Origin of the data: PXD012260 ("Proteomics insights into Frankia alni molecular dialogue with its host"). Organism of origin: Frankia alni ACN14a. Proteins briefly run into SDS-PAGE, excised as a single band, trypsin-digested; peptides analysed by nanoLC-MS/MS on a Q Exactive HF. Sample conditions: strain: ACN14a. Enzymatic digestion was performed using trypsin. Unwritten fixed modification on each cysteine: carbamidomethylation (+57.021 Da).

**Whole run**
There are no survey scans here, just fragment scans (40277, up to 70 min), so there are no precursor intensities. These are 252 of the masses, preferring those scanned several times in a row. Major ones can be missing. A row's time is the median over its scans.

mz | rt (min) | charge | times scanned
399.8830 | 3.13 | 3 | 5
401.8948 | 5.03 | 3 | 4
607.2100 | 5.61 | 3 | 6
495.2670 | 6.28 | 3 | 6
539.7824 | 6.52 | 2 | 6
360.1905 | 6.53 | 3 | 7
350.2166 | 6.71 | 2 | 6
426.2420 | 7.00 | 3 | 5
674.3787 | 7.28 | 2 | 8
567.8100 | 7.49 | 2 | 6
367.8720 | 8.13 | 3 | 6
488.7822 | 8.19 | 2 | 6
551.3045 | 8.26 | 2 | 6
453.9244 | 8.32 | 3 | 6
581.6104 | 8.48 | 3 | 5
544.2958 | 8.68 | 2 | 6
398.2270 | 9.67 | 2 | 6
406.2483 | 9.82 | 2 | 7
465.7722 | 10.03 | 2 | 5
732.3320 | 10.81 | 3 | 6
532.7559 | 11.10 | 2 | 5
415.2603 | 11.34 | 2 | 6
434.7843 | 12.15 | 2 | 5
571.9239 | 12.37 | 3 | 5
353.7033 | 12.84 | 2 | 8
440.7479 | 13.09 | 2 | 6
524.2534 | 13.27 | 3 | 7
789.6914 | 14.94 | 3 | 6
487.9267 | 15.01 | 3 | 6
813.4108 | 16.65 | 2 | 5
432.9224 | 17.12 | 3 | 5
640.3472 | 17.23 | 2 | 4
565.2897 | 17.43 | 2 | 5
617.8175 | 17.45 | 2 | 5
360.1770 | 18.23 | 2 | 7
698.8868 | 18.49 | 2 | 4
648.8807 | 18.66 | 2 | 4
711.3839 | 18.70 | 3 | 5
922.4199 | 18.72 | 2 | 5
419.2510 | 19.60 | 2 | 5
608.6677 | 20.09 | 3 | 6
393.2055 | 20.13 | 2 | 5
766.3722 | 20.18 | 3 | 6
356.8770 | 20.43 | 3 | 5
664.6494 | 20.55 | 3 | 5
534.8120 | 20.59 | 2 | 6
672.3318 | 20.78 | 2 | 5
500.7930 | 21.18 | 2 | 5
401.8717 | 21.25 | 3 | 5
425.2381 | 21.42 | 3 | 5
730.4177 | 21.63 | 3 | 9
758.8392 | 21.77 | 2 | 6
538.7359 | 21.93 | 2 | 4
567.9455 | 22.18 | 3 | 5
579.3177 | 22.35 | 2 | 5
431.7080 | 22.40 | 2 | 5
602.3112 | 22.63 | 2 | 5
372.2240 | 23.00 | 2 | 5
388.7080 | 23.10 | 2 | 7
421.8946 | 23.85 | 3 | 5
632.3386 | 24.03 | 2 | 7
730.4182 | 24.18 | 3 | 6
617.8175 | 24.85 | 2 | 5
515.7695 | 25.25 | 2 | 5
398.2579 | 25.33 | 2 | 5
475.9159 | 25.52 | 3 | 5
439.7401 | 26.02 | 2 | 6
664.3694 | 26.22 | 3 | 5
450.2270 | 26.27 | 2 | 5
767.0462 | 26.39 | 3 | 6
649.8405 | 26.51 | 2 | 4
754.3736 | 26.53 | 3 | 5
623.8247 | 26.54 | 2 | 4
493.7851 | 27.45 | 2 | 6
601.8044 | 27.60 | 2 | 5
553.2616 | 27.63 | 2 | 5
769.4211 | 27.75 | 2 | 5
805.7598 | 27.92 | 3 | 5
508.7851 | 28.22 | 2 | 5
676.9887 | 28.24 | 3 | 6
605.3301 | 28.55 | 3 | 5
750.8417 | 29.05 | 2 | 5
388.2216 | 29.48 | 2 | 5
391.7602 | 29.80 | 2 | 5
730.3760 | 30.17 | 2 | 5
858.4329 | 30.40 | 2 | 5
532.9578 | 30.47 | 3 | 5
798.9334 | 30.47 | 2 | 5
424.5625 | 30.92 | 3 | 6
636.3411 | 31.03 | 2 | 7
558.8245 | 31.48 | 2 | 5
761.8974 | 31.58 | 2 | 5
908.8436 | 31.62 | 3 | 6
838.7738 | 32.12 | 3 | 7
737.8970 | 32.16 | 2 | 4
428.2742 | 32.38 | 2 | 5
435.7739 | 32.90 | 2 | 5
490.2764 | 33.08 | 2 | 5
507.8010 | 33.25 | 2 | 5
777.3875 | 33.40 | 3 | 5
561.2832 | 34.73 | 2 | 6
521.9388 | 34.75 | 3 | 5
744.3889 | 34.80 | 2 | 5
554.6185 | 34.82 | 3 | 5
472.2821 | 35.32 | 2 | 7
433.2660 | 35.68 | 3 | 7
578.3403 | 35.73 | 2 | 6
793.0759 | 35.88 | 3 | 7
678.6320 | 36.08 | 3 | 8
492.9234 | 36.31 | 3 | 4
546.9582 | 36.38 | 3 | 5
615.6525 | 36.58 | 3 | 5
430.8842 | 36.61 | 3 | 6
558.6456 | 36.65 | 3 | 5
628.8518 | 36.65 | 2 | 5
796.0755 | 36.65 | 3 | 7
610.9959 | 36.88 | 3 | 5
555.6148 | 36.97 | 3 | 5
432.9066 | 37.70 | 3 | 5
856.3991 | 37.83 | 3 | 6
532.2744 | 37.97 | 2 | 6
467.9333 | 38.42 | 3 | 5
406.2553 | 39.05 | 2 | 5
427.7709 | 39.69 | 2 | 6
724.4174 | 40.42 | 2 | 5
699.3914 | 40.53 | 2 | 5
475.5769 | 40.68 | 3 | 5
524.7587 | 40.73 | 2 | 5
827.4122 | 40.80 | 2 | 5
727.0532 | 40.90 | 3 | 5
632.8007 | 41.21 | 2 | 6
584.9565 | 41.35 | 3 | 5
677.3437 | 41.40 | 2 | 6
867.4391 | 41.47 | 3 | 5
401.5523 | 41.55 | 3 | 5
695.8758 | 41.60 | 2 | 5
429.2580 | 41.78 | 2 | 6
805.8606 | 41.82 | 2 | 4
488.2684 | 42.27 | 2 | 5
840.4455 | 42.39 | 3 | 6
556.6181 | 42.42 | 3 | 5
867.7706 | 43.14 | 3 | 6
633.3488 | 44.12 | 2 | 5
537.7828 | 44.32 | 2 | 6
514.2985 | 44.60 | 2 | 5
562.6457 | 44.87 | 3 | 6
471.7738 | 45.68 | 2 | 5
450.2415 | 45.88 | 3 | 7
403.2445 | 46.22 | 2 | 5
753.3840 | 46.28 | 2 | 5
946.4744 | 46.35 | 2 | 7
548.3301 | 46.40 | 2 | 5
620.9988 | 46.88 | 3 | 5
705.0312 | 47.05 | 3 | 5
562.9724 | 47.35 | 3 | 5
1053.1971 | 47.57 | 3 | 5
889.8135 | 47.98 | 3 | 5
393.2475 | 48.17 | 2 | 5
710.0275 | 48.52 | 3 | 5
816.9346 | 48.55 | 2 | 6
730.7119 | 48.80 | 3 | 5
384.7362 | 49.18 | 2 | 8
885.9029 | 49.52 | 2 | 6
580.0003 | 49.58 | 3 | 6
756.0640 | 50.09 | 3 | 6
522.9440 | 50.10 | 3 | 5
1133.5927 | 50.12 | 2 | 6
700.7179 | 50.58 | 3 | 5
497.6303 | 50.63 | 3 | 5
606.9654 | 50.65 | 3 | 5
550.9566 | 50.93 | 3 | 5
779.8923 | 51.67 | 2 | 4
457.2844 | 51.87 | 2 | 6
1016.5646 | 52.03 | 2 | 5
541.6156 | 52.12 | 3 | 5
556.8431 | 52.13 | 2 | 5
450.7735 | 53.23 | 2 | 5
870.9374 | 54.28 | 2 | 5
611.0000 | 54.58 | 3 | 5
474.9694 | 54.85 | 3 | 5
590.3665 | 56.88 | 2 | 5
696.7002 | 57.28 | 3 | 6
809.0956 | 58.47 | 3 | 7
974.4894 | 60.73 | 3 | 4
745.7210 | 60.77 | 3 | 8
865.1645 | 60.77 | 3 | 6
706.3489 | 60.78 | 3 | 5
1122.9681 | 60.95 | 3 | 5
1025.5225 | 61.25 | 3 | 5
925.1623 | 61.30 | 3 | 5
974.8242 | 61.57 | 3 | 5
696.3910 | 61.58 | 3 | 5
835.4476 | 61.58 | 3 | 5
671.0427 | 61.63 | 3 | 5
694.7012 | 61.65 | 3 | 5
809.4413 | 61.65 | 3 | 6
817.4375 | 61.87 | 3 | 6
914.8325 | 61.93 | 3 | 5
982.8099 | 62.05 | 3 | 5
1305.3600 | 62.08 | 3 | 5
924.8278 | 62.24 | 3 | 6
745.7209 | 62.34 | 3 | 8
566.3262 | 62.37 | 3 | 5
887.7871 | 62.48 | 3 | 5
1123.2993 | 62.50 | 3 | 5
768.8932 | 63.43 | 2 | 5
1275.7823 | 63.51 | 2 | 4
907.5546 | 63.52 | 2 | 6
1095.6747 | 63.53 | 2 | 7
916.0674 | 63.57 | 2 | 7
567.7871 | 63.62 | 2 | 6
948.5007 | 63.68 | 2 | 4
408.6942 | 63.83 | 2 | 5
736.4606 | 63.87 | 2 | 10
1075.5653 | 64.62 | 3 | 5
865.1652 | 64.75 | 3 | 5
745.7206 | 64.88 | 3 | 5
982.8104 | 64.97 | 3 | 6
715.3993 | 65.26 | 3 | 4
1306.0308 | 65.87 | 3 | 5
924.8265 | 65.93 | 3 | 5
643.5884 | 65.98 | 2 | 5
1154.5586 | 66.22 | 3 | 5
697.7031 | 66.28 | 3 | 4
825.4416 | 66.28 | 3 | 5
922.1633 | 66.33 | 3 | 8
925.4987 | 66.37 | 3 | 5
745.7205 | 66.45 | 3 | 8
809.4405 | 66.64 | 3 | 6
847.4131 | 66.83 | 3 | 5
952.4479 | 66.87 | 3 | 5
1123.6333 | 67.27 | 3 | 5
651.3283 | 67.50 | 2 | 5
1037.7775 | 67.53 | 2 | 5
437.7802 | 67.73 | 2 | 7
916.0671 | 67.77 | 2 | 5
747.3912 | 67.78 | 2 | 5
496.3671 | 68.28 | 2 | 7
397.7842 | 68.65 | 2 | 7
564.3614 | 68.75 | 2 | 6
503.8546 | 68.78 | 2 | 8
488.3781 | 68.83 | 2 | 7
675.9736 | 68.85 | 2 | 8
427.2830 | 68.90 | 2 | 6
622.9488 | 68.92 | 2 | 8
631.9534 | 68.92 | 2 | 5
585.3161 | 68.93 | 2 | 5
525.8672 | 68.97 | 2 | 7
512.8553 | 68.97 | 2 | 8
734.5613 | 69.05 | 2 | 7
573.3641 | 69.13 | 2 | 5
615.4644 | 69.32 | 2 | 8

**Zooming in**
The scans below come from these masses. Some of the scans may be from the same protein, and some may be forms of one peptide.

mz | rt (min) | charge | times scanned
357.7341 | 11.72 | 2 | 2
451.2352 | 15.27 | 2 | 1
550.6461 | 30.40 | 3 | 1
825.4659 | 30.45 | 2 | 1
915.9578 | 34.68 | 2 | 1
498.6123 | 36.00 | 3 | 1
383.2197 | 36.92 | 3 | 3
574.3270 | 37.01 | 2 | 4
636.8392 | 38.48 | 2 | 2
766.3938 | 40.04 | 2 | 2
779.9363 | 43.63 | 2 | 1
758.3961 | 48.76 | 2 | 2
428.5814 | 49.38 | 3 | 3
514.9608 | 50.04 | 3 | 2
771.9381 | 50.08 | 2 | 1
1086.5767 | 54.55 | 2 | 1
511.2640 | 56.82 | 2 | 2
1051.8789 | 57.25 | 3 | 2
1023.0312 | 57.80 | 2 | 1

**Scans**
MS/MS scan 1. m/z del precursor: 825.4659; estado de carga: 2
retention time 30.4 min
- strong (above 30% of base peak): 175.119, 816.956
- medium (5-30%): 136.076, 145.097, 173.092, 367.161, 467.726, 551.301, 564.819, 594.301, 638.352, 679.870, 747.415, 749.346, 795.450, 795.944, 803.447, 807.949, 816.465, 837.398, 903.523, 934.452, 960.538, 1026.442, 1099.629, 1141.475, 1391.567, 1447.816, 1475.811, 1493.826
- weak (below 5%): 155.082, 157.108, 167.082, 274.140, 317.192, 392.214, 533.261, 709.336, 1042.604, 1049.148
Shortlist: {"RLSGHGPVVGPAFTVR": "confident, 99%"}
Protein: Putative 4-hydroxy-4-methyl-2-oxoglutarate aldolase (FRAAL4659, Q0RGT5)
Labelled peaks: {"816.956": "parent-NH3++", "175.119": "y1+", "816.465": "parent-H2O++", "679.870": "b14-H2O++", "903.523": "b9+", "1099.629": "y11+", "747.415": "y7+", "1475.811": "b15+", "564.819": "b12++", "1493.826": "y15+", "960.538": "b10+", "1447.816": "a15+", "551.301": "b5+", "638.352": "b13++", "155.082": "internal GP", "157.108": "y1-H2O+", "1042.604": "y10+"}

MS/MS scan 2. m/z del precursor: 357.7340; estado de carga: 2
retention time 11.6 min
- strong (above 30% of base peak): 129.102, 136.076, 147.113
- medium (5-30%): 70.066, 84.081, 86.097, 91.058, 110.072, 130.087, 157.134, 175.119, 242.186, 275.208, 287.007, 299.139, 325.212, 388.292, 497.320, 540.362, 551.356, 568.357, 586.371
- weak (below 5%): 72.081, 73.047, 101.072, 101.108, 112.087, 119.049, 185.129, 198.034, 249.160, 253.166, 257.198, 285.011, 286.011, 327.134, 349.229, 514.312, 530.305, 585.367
Shortlist: {"LRGLGAK": "probable, 85%", "something else": "unlikely, 15%"}
Protein: Integration host factor-like protein (Partial) putative coiled-coil domain (FRAAL5232, Q0RF83)
Labelled peaks: {"129.102": "y1-H2O+", "147.113": "y1+", "84.081": "imm(K-NH3)", "130.087": "y1-NH3+", "86.097": "imm(L/I)", "540.362": "a6+", "568.357": "b6+", "497.320": "b5+", "253.166": "b2-NH3+", "112.087": "imm(R-NH3)", "249.160": "b5++", "101.108": "imm(K)"}

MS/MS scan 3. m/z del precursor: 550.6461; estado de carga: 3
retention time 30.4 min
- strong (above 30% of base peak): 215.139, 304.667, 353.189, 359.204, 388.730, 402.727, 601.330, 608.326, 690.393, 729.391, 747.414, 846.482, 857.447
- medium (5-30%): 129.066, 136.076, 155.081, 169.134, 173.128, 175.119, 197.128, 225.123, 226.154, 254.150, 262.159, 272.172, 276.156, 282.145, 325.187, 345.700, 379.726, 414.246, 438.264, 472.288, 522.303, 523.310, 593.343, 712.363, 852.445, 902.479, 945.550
Shortlist: {"RLSGHGPVVGPAFTVR": "confident, 99%"}
Protein: Putative 4-hydroxy-4-methyl-2-oxoglutarate aldolase (FRAAL4659, Q0RGT5)
Labelled peaks: {"747.414": "y7+", "402.727": "b8++", "304.667": "b6++", "846.482": "y8+", "608.326": "b6+", "690.393": "y6+", "353.189": "b7++", "197.128": "internal PV", "169.134": "internal PV-CO", "276.156": "b5++", "175.119": "y1+", "254.150": "internal GPV", "155.081": "internal GP", "345.700": "y6++", "325.187": "internal VGPA", "593.343": "y5+", "945.550": "y9+", "414.246": "b4+", "522.303": "y4+"}
Probable second peptide in the scan: ELGAQELSPR (2+, m/z 550.29): y2+ 272.172, y3+ 359.204, y4+ 472.288, y5+ 601.330, y6+ 729.391, y8+ 857.447

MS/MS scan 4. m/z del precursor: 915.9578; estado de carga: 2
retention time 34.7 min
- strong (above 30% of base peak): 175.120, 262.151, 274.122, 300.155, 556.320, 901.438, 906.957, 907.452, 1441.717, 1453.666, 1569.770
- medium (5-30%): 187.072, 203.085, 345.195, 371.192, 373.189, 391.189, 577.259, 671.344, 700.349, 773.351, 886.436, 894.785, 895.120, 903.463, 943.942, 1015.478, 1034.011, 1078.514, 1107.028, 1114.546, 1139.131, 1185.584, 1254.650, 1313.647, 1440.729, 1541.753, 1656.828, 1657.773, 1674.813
Shortlist: {"MAAVQQAVELGRGEESR": "confident, 99%"}
Protein: Putative 4-hydroxy-4-methyl-2-oxoglutarate aldolase (FRAAL4659, Q0RGT5)
Labelled peaks: {"262.151": "y2+", "907.452": "parent-NH3++", "1569.770": "b15+", "906.957": "parent-H2O++", "274.122": "b3+", "175.120": "y1+", "300.155": "internal AVE", "1441.717": "y13-NH3+", "903.463": "y8+", "391.189": "y3+", "1015.478": "y9-NH3+", "1185.584": "y11-NH3+", "1114.546": "y10-NH3+", "1440.729": "b14+", "373.189": "b4+", "1313.647": "y12-NH3+", "345.195": "a4+", "577.259": "y5+", "1254.650": "b12+", "773.351": "y7-NH3+", "886.436": "y8-NH3+", "187.072": "internal GE", "700.349": "b7+", "203.085": "b2+"}

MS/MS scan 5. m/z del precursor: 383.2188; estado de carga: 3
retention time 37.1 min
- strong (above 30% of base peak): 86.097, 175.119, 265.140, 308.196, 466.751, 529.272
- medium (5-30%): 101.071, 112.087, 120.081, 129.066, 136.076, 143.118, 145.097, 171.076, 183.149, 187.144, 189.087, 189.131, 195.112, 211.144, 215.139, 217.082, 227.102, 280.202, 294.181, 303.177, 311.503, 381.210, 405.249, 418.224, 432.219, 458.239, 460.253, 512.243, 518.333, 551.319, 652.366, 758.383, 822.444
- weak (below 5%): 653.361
Shortlist: {"PLPPLTPEQR": "confident, 99%"}
Protein: Integration host factor-like protein (Partial) putative coiled-coil domain (FRAAL5232, Q0RF83)
Labelled peaks: {"86.097": "imm(L/I)", "529.272": "y4+", "308.196": "b3+", "175.119": "y1+", "265.140": "y4++", "303.177": "y2+", "405.249": "b4+", "432.219": "y3+", "183.149": "a2+", "211.144": "b2+", "187.144": "internal LT-CO", "518.333": "b5+", "460.253": "y8-H2O++", "822.444": "y7-H2O+", "280.202": "a3+", "195.112": "internal PP", "112.087": "imm(R-NH3)", "215.139": "internal LT", "512.243": "y4-NH3+", "101.071": "imm(Q)", "227.102": "internal PE"}

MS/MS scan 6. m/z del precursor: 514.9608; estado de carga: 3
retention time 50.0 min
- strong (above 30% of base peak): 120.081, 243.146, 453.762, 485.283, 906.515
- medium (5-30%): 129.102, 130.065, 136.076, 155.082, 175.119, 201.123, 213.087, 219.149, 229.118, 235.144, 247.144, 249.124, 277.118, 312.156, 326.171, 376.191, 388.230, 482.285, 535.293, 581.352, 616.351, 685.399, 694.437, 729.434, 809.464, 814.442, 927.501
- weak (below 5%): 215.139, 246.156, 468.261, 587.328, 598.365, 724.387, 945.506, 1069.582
Shortlist: {"MKVSAVLESLPGVGR": "confident, 99%"}
Protein: Integration host factor-like protein (Partial) putative coiled-coil domain (FRAAL5232, Q0RF83)
Labelled peaks: {"485.283": "y5+", "243.146": "y5++", "388.230": "y4+", "616.351": "b6+", "685.399": "y7+", "175.119": "y1+", "201.123": "internal SL", "927.501": "b9-H2O+", "729.434": "b7+", "814.442": "y8+", "155.082": "internal PG", "945.506": "b9+", "468.261": "y5-NH3+", "598.365": "y6+"}
Probable second peptide in the scan: VFEVYPDIVHVAR (3+, m/z 515.28): y2+ 246.156, b2+ 247.144, y4+ 482.285, y5+ 581.352, y6+ 694.437, y7+ 809.464, y8+ 906.515, y9+ 1069.582

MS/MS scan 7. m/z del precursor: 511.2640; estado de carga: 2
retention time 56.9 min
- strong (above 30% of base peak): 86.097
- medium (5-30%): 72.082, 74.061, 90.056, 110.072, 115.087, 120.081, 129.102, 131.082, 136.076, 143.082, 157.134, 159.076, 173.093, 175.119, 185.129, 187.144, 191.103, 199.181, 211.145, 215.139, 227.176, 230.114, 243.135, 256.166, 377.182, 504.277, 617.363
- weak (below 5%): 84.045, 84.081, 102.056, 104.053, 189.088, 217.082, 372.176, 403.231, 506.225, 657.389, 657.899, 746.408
Shortlist: {"AALLEEFGTA": "probable, 90%"}
Protein: Integration host factor-like protein (Partial) putative coiled-coil domain (FRAAL5232, Q0RF83)
Labelled peaks: {"86.097": "imm(L/I)", "120.081": "imm(F)", "256.166": "b3+", "74.061": "imm(T)", "115.087": "a2+", "143.082": "b2+", "191.103": "y2+", "90.056": "y1+", "230.114": "y3-H2O+", "157.134": "internal AL-CO", "173.093": "y2-H2O+", "377.182": "y4-H2O+", "243.135": "internal LE", "199.181": "internal LL-CO", "215.139": "internal LE-CO", "159.076": "internal GT", "185.129": "internal AL", "131.082": "internal GT-CO", "227.176": "internal LL", "372.176": "internal LEE", "102.056": "imm(E)", "506.225": "y5-H2O+", "84.045": "imm(E-H2O)"}

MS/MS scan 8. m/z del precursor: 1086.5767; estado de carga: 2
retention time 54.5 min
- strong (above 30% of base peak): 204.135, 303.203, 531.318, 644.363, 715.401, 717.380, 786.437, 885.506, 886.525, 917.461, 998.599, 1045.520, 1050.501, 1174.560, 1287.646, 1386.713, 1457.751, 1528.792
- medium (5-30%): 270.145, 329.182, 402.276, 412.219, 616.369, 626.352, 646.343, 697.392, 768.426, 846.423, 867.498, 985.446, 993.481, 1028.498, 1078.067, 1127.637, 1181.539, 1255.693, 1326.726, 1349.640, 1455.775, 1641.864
Shortlist: {"KAETTLAAVLEQAEADEVVGK": "confident, 99%"}
Protein: Integration host factor-like protein (Partial) putative coiled-coil domain (FRAAL5232, Q0RF83)
Labelled peaks: {"885.506": "b9+", "1287.646": "y12+", "786.437": "b8+", "303.203": "y3+", "204.135": "y2+", "1457.751": "y14+", "1528.792": "y15+", "715.401": "b7+", "1386.713": "y13+", "1174.560": "y11+", "644.363": "b6+", "998.599": "b10+", "531.318": "y5+", "917.461": "y9+", "717.380": "y7+", "1045.520": "y10+", "846.423": "y8+", "1127.637": "b11+", "402.276": "y4+", "646.343": "y6+", "626.352": "b6-H2O+", "329.182": "b3+", "1078.067": "parent-NH3++", "1255.693": "b12+", "697.392": "b7-H2O+", "1326.726": "b13+", "616.369": "a6+", "1028.498": "y10-NH3+", "412.219": "b4-H2O+", "867.498": "b9-H2O+", "768.426": "b8-H2O+", "1455.775": "b14+"}

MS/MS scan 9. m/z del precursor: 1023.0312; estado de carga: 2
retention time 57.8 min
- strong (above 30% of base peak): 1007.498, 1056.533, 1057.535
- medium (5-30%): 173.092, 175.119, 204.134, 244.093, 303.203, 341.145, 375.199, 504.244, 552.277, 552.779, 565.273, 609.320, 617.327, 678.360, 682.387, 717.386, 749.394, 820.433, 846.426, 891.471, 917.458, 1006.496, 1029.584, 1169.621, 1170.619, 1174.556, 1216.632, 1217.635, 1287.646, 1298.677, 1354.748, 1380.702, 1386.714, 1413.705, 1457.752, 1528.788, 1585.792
Shortlist: {"AETTLAAVLEQAEADEVVGK with an M+1 precursor": "confident, 99%"}
Protein: Integration host factor-like protein (Partial) putative coiled-coil domain (FRAAL5232, Q0RF83)
Labelled peaks: {"1287.646": "y12+", "1174.556": "y11+", "717.386": "y7+", "204.134": "y2+", "1386.714": "y13+", "1457.752": "y14+", "917.458": "y9+", "303.203": "y3+", "846.426": "y8+", "1380.702": "b14-H2O+", "173.092": "a2+", "1528.788": "y15+"}

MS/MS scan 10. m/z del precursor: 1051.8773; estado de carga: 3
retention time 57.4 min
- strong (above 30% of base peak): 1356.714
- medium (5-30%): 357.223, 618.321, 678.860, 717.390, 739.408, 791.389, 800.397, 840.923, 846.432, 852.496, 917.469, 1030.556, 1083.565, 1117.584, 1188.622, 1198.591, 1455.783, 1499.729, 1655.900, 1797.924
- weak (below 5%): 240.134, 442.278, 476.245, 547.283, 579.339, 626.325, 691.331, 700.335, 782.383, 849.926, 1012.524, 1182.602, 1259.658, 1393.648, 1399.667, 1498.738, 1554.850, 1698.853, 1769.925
Shortlist: {"TVRPGDIICADGSGVTVVPAASLAEVAASVDR": "confident, 99%"}
Protein: Putative 4-hydroxy-4-methyl-2-oxoglutarate aldolase (FRAAL4659, Q0RGT5)
Labelled peaks: {"1356.714": "y14+", "917.469": "y9+", "1455.783": "y15+", "1797.924": "b18+", "1117.584": "y11+", "791.389": "b16-H2O++", "852.496": "b8+", "846.432": "y8+", "678.860": "y14++", "1198.591": "b11+", "618.321": "y6+", "1188.622": "y12+", "717.390": "y7+", "1499.729": "b15+ iso1", "1083.565": "b10+", "840.923": "b17-H2O++", "1655.900": "y17+", "800.397": "b16++", "357.223": "b3+", "739.408": "b7+", "1030.556": "y10+", "1498.738": "b15+", "547.283": "y5+", "691.331": "b14-H2O++", "1399.667": "b14+", "626.325": "b6+", "240.134": "internal PAA", "1012.524": "b9+", "1698.853": "b17+", "1769.925": "a18+", "700.335": "b14++", "476.245": "y4+", "849.926": "b17++", "1259.658": "y13+", "1554.850": "y16+"}

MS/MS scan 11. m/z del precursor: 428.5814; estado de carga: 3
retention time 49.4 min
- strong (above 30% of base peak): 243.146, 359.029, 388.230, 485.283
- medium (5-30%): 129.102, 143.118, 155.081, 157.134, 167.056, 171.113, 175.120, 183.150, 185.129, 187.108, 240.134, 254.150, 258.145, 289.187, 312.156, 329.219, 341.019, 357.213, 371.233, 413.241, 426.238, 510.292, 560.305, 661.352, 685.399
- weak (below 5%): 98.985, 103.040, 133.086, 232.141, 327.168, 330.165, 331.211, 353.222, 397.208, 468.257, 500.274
Compared with scan 6, the neutral mass is about 259.14 Da lighter. The peaks in common include scan 6's y1+, y4+, y5+, y5++ and y7+. Shifted by that mass: that scan's b6+ to 357.213 (b4+ here).
Shortlist: {"VSAVLESLPGVGR": "confident, 99%"}
Protein: Integration host factor-like protein (Partial) putative coiled-coil domain (FRAAL5232, Q0RF83)
Labelled peaks: {"485.283": "y5+", "243.146": "y5++", "388.230": "y4+", "258.145": "b3+", "143.118": "internal AV-CO", "175.120": "y1+", "240.134": "b3-H2O+", "155.081": "internal PG", "371.233": "internal SAVL", "357.213": "b4+", "413.241": "internal AVLE", "254.150": "internal PGV", "312.156": "internal LES-H2O", "171.113": "internal AV", "187.108": "b2+", "685.399": "y7+", "329.219": "a4+", "330.165": "internal LES", "331.211": "y3+", "468.257": "y5-NH3+", "232.141": "y2+"}

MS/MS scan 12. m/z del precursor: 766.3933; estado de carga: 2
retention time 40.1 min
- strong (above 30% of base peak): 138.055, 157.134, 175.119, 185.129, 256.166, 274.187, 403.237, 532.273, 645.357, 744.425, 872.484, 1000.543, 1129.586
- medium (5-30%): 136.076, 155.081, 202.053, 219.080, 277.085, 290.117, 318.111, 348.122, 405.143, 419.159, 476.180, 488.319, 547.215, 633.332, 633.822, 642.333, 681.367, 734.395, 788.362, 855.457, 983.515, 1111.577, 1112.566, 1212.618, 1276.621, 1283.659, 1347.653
Shortlist: {"IAAM[+15.9949]EQQVLEEVR": "confident, 99%"}
Protein: Putative 4-hydroxy-4-methyl-2-oxoglutarate aldolase (FRAAL4659, Q0RGT5)
Labelled peaks: {"1129.586": "y9+", "645.357": "y5+", "872.484": "y7+", "1000.543": "y8+", "744.425": "y6+", "185.129": "b2+", "532.273": "y4+", "274.187": "y2+", "175.119": "y1+", "256.166": "b3+", "157.134": "a2+", "219.080": "internal AM[+15.9949]", "983.515": "y8-NH3+", "277.085": "internal M[+15.9949]E", "1283.659": "y11-CH4SO+", "855.457": "y7-NH3+", "348.122": "internal AM[+15.9949]E", "734.395": "parent-CH4SO++", "1212.618": "y10-CH4SO+", "1112.566": "y9-NH3+", "290.117": "internal AAM[+15.9949]", "1111.577": "y9-H2O+", "1276.621": "y10+", "1347.653": "y11+", "419.159": "internal AAM[+15.9949]E", "405.143": "internal M[+15.9949]EQ", "788.362": "b7+", "476.180": "internal AM[+15.9949]EQ"}

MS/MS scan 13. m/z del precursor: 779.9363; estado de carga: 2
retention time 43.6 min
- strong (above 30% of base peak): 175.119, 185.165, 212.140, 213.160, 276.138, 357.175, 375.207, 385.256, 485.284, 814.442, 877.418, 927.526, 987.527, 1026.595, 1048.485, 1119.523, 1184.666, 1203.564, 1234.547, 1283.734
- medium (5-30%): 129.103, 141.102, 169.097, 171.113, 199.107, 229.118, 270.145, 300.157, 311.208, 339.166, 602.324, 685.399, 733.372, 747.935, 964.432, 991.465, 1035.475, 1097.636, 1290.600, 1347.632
Compared with scan 6, the neutral mass is about 16.00 Da heavier. The peaks in common include that scan's y1+, y5+, y7+ and y8+.
Shortlist: {"M[+15.9949]KVSAVLESLPGVGR": "confident, 99%"}
Protein: Integration host factor-like protein (Partial) putative coiled-coil domain (FRAAL5232, Q0RF83)
Labelled peaks: {"1184.666": "y12+", "927.526": "y9+", "1283.734": "y13+", "375.207": "b3+", "276.138": "b2+", "485.284": "y5+", "175.119": "y1+", "1026.595": "y10+", "212.140": "b2-CH4SO+", "814.442": "y8+", "685.399": "y7+", "1097.636": "y11+", "311.208": "b3-CH4SO+", "747.935": "parent-CH4SO++"}
Probable second peptide in the scan: LVLDAGNGSMGELQR (2+, m/z 780.40): b2+ 213.160, y5+ 602.324, y6+ 733.372, y8+ 877.418, y9+ 991.465, y10+ 1048.485, y11+ 1119.523, y12+ 1234.547, y13+ 1347.632

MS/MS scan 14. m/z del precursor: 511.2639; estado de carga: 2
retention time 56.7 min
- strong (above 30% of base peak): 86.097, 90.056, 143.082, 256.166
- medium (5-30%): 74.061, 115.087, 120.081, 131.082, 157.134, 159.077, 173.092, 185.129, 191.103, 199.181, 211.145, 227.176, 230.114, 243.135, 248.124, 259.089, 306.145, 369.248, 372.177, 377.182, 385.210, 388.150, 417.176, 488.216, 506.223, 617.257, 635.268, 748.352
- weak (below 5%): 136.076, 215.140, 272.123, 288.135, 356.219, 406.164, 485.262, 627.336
The same precursor as scan 7 and at about the same time. Recurring here: scan 7's b2+, b3+, y1+ and y2+.
Shortlist: {"AALLEEFGTA": "confident, 99%"}
Protein: Integration host factor-like protein (Partial) putative coiled-coil domain (FRAAL5232, Q0RF83)
Labelled peaks: {"86.097": "imm(L/I)", "256.166": "b3+", "143.082": "b2+", "90.056": "y1+", "74.061": "imm(T)", "191.103": "y2+", "230.114": "y3-H2O+", "115.087": "a2+", "377.182": "y4-H2O+", "120.081": "imm(F)", "173.092": "y2-H2O+", "199.181": "internal LL-CO", "159.077": "internal GT", "243.135": "internal LE", "372.177": "internal LEE", "131.082": "internal GT-CO", "227.176": "internal LL", "748.352": "y7-H2O+", "635.268": "y6-H2O+", "157.134": "internal AL-CO", "185.129": "internal AL", "306.145": "internal FGT", "248.124": "y3+", "506.223": "y5-H2O+", "388.150": "internal EEF-H2O", "369.248": "b4+", "406.164": "internal EEF", "288.135": "internal FGT-H2O", "215.140": "internal LE-CO", "485.262": "internal LLEE", "627.336": "b6+", "356.219": "internal LLE"}

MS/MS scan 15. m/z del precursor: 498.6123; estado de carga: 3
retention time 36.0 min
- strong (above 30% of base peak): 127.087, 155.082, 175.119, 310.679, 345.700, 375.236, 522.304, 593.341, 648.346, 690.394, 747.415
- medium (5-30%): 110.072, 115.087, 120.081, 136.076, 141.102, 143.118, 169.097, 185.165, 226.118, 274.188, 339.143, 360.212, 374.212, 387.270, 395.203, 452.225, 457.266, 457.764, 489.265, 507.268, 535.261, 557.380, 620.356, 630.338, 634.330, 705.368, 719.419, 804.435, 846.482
Against scan 3, this peptide measures about 156.10 Da lighter. Shared peaks include scan 3's y1+, y4+, y5+, y6+, y6++ and y8+. Shifted by that mass: that scan's b6+ to 452.225 (b5+ here).
Shortlist: {"LSGHGPVVGPAFTVR": "confident, 99%"}
Protein: Putative 4-hydroxy-4-methyl-2-oxoglutarate aldolase (FRAAL4659, Q0RGT5)
Labelled peaks: {"747.415": "b8+", "593.341": "y5+", "522.304": "y4+", "690.394": "y6+", "345.700": "y6++", "648.346": "b7+", "175.119": "y1+", "155.082": "internal GP", "375.236": "y3+", "127.087": "internal GP-CO", "452.225": "b5+", "804.435": "b9+", "620.356": "a7+", "120.081": "imm(F)", "141.102": "internal PA-CO", "169.097": "internal PA", "226.118": "internal GPA", "395.203": "b4+", "630.338": "b7-H2O+", "846.482": "y8+", "274.188": "y2+", "110.072": "imm(H)", "339.143": "internal SGHG", "719.419": "a8+", "374.212": "b8++"}

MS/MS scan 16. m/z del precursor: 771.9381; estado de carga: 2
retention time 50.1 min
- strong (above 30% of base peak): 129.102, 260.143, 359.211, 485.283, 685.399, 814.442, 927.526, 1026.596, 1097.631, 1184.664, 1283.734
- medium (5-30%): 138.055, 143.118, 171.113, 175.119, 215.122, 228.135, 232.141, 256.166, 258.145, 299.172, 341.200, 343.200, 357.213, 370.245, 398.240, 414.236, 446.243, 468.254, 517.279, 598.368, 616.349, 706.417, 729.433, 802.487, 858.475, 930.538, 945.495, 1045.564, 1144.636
The same neutral mass as scan 6, at another charge and at about the same time. The peaks in common include scan 6's b6+, b7+, y1+, y5+, y6+, y7+ and y8+.
Shortlist: {"MKVSAVLESLPGVGR": "confident, 99%"}
Protein: Integration host factor-like protein (Partial) putative coiled-coil domain (FRAAL5232, Q0RF83)
Labelled peaks: {"1184.664": "y12+", "927.526": "y9+", "1283.734": "y13+", "485.283": "y5+", "1026.596": "y10+", "814.442": "y8+", "260.143": "b2+", "359.211": "b3+", "685.399": "y7+", "1097.631": "y11+", "616.349": "b6+", "517.279": "b5+", "341.200": "b3-H2O+", "175.119": "y1+", "598.368": "y6+", "706.417": "y14++", "232.141": "y2+", "729.433": "b7+", "258.145": "internal VSA", "468.254": "y5-NH3+", "343.200": "y7++", "446.243": "b4+", "357.213": "internal VSAV", "858.475": "b8+"}
Probable second peptide in the scan: VAAGVVDGAGTVLASVR (2+, m/z 771.44): b2+ 171.113, b4+ 299.172, b5+ 398.240, y10+ 930.538, y11+ 1045.564, y12+ 1144.636

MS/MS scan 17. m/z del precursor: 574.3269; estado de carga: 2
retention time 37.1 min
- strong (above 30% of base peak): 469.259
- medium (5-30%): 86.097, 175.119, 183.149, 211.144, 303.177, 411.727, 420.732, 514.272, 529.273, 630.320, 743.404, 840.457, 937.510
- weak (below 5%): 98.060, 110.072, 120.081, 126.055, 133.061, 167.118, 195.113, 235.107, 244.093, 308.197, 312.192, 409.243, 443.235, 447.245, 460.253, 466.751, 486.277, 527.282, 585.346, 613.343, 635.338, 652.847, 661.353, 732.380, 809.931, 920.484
The same neutral mass as scan 5, at another charge and at about the same time. Recurring here: that scan's b2+, b3+, y1+, y2+ and y4+.
Shortlist: {"PLPPLTPEQR": "confident, 99%"}
Protein: Integration host factor-like protein (Partial) putative coiled-coil domain (FRAAL5232, Q0RF83)
Labelled peaks: {"469.259": "y8++", "840.457": "y7+", "183.149": "a2+", "420.732": "y7++", "937.510": "y8+", "211.144": "b2+", "630.320": "y5+", "529.273": "y4+", "303.177": "y2+", "86.097": "imm(L/I)", "743.404": "y6+", "175.119": "y1+", "411.727": "y7-H2O++", "635.338": "internal PPLTPE", "312.192": "internal PLT", "460.253": "y8-H2O++", "308.197": "b3+", "409.243": "internal PPLT", "195.113": "internal PP", "167.118": "internal PP-CO", "920.484": "y8-NH3+"}

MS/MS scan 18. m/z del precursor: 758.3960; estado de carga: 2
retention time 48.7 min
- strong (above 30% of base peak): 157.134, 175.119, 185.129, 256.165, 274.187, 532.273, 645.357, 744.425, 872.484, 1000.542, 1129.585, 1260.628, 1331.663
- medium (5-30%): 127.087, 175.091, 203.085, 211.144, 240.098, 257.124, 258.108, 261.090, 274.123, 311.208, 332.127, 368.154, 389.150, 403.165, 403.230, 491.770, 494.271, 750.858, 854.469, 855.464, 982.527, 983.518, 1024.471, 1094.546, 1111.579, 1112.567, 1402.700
Compared with scan 12, this peptide measures about 15.99 Da lighter. The peaks in common include that scan's y1+, y2+, y4+, y5+, y6+, y7+, y8+ and y9+. Moved by the same mass: scan 12's y10+ to 1260.628, y11+ to 1331.663.
Shortlist: {"IAAMEQQVLEEVR": "confident, 99%"}
Protein: Putative 4-hydroxy-4-methyl-2-oxoglutarate aldolase (FRAAL4659, Q0RGT5)
Labelled peaks: {"185.129": "b2+", "256.165": "b3+", "1129.585": "y9+", "645.357": "y5+", "1000.542": "y8+", "872.484": "y7+", "744.425": "y6+", "1260.628": "y10+", "532.273": "y4+", "1331.663": "y11+", "274.187": "y2+", "157.134": "a2+", "175.119": "y1+", "403.230": "y3+", "983.518": "y8-NH3+", "203.085": "internal AM", "175.091": "internal AM-CO", "261.090": "internal ME", "1111.579": "y9-H2O+", "855.464": "y7-NH3+", "403.165": "internal AAME", "1402.700": "y12+", "332.127": "internal AME", "1112.567": "y9-NH3+", "240.098": "internal EQ-H2O", "258.108": "internal EQ", "274.123": "internal AAM", "389.150": "internal MEQ", "491.770": "y8-H2O++", "982.527": "y8-H2O+", "854.469": "y7-H2O+", "257.124": "internal QQ"}

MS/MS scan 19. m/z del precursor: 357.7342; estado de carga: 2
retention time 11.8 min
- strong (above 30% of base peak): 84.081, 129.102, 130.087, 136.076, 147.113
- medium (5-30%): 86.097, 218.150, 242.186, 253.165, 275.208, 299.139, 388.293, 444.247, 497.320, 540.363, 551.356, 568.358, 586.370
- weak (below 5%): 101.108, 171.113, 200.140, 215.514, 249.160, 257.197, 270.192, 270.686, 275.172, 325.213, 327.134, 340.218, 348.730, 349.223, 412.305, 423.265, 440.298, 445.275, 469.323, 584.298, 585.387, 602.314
The same precursor as scan 2 and at about the same time. Shared peaks include scan 2's b5+, b5++, b6+ and y1+.
Shortlist: {"LRGLGAK": "confident, 98%"}
Protein: Integration host factor-like protein (Partial) putative coiled-coil domain (FRAAL5232, Q0RF83)
Labelled peaks: {"129.102": "y1-H2O+", "147.113": "y1+", "130.087": "y1-NH3+", "84.081": "imm(K-NH3)", "540.363": "a6+", "86.097": "imm(L/I)", "568.358": "b6+", "497.320": "b5+", "218.150": "y2+", "253.165": "b2-NH3+", "249.160": "b5++", "349.223": "parent-NH3++", "348.730": "parent-H2O++", "412.305": "a4+", "275.172": "y3+", "101.108": "imm(K)", "270.192": "b2+", "440.298": "b4+", "445.275": "y5+", "200.140": "y2-H2O+", "469.323": "a5+"}

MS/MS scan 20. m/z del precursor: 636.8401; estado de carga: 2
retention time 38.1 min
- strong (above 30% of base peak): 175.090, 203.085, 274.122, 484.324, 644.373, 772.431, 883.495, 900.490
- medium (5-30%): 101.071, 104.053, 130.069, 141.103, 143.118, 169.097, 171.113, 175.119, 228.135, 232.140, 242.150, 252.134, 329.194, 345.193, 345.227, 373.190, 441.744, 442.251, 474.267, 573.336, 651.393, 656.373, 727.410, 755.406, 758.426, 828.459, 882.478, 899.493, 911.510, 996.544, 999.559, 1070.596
Compared with scan 4, this peptide measures about 558.24 Da lighter. The peaks in common include scan 4's b2+, b3+, b4+ and y1+. Shifted by that mass: scan 4's y8+ to 345.227 (y3+ here).
Shortlist: {"MAAVQQAVELGR": "confident, 99%"}
Protein: Putative 4-hydroxy-4-methyl-2-oxoglutarate aldolase (FRAAL4659, Q0RGT5)
Labelled peaks: {"274.122": "b3+", "900.490": "y8+", "772.431": "y7+", "203.085": "b2+", "644.373": "y6+", "175.090": "a2+", "474.267": "y4+", "999.559": "y9+", "573.336": "y5+", "1070.596": "y10+", "143.118": "internal AV-CO", "175.119": "y1+", "345.193": "a4+", "232.140": "y2+", "441.744": "y8-H2O++", "104.053": "imm(M)", "373.190": "b4+", "228.135": "internal VQ", "345.227": "y3+", "101.071": "imm(Q)", "755.406": "y7-NH3+", "171.113": "internal AV", "882.478": "y8-H2O+", "242.150": "internal AAV"}
Probable second peptide in the scan: LIRPGGGPYPATAGDPVLR (3+, m/z 636.36): y4+ 484.324, b7+ 651.393, y6+ 656.373, y7+ 727.410, y8+ 828.459, y9+ 899.493, b9+ 911.510, y10+ 996.544

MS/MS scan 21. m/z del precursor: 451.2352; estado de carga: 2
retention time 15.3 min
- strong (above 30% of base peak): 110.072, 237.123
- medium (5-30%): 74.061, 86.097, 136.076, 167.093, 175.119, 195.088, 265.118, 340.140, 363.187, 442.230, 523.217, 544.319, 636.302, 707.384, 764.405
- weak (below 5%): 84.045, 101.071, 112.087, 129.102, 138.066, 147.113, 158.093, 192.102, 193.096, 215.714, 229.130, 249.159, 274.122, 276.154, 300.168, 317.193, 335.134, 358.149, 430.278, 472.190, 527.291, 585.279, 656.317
Shortlist: {"HGYNLAAR": "confident, 99%"}
Protein: Putative 4-hydroxy-4-methyl-2-oxoglutarate aldolase (FRAAL4659, Q0RGT5)
Labelled peaks: {"110.072": "imm(H)", "195.088": "b2+", "764.405": "y7+", "175.119": "y1+", "707.384": "y6+", "136.076": "imm(Y)", "544.319": "y5+", "167.093": "a2+", "442.230": "parent-H2O++", "86.097": "imm(L/I)", "340.140": "b3-H2O+", "430.278": "y4+", "358.149": "b3+", "472.190": "b4+", "229.130": "y2-NH3+", "158.093": "y1-NH3+", "335.134": "internal GYN", "656.317": "b6+", "112.087": "imm(R-NH3)", "585.279": "b5+", "317.193": "y3+", "527.291": "y5-NH3+", "300.168": "y3-NH3+"}

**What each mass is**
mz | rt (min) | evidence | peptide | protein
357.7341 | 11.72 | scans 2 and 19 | LRGLGAK | Integration host factor-like protein (Partial) putative coiled-coil domain (Q0RF83)
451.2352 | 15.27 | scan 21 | HGYNLAAR | Putative 4-hydroxy-4-methyl-2-oxoglutarate aldolase (Q0RGT5)
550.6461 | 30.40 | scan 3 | RLSGHGPVVGPAFTVR | Putative 4-hydroxy-4-methyl-2-oxoglutarate aldolase (Q0RGT5)
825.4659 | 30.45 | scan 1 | RLSGHGPVVGPAFTVR | Putative 4-hydroxy-4-methyl-2-oxoglutarate aldolase (Q0RGT5)
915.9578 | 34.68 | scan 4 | MAAVQQAVELGRGEESR | Putative 4-hydroxy-4-methyl-2-oxoglutarate aldolase (Q0RGT5)
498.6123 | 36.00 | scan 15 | LSGHGPVVGPAFTVR | Putative 4-hydroxy-4-methyl-2-oxoglutarate aldolase (Q0RGT5)
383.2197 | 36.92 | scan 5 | PLPPLTPEQR | Integration host factor-like protein (Partial) putative coiled-coil domain (Q0RF83)
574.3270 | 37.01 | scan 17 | PLPPLTPEQR | Integration host factor-like protein (Partial) putative coiled-coil domain (Q0RF83)
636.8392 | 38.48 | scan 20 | MAAVQQAVELGR | Putative 4-hydroxy-4-methyl-2-oxoglutarate aldolase (Q0RGT5)
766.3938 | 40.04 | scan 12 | IAAM[+15.9949]EQQVLEEVR | Putative 4-hydroxy-4-methyl-2-oxoglutarate aldolase (Q0RGT5)
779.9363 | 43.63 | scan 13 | M[+15.9949]KVSAVLESLPGVGR | Integration host factor-like protein (Partial) putative coiled-coil domain (Q0RF83)
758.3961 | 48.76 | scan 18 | IAAMEQQVLEEVR | Putative 4-hydroxy-4-methyl-2-oxoglutarate aldolase (Q0RGT5)
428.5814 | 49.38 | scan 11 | VSAVLESLPGVGR | Integration host factor-like protein (Partial) putative coiled-coil domain (Q0RF83)
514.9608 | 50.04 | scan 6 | MKVSAVLESLPGVGR | Integration host factor-like protein (Partial) putative coiled-coil domain (Q0RF83)
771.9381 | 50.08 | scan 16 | MKVSAVLESLPGVGR | Integration host factor-like protein (Partial) putative coiled-coil domain (Q0RF83)
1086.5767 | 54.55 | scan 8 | KAETTLAAVLEQAEADEVVGK | Integration host factor-like protein (Partial) putative coiled-coil domain (Q0RF83)
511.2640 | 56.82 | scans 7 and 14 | AALLEEFGTA | Integration host factor-like protein (Partial) putative coiled-coil domain (Q0RF83)
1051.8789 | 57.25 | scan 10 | TVRPGDIICADGSGVTVVPAASLAEVAASVDR | Putative 4-hydroxy-4-methyl-2-oxoglutarate aldolase (Q0RGT5)
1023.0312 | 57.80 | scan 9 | AETTLAAVLEQAEADEVVGK with an M+1 precursor | Integration host factor-like protein (Partial) putative coiled-coil domain (Q0RF83)

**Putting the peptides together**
- Scans 1, 3, 4, 10, 12, 15, 18, 20 and 21: 7 peptides of Putative 4-hydroxy-4-methyl-2-oxoglutarate aldolase (FRAAL4659, Q0RGT5). These scans cover residues 28-43, 131-192 and 204-211 of its 218 residues.
- Scans 2, 5, 6, 7, 8, 9, 11, 13, 14, 16, 17 and 19: 7 peptides of Integration host factor-like protein (Partial) putative coiled-coil domain (FRAAL5232, Q0RF83). These scans cover residues 2-11, 34-54, 62-76, 94-100 and 103-112 of its 112 residues.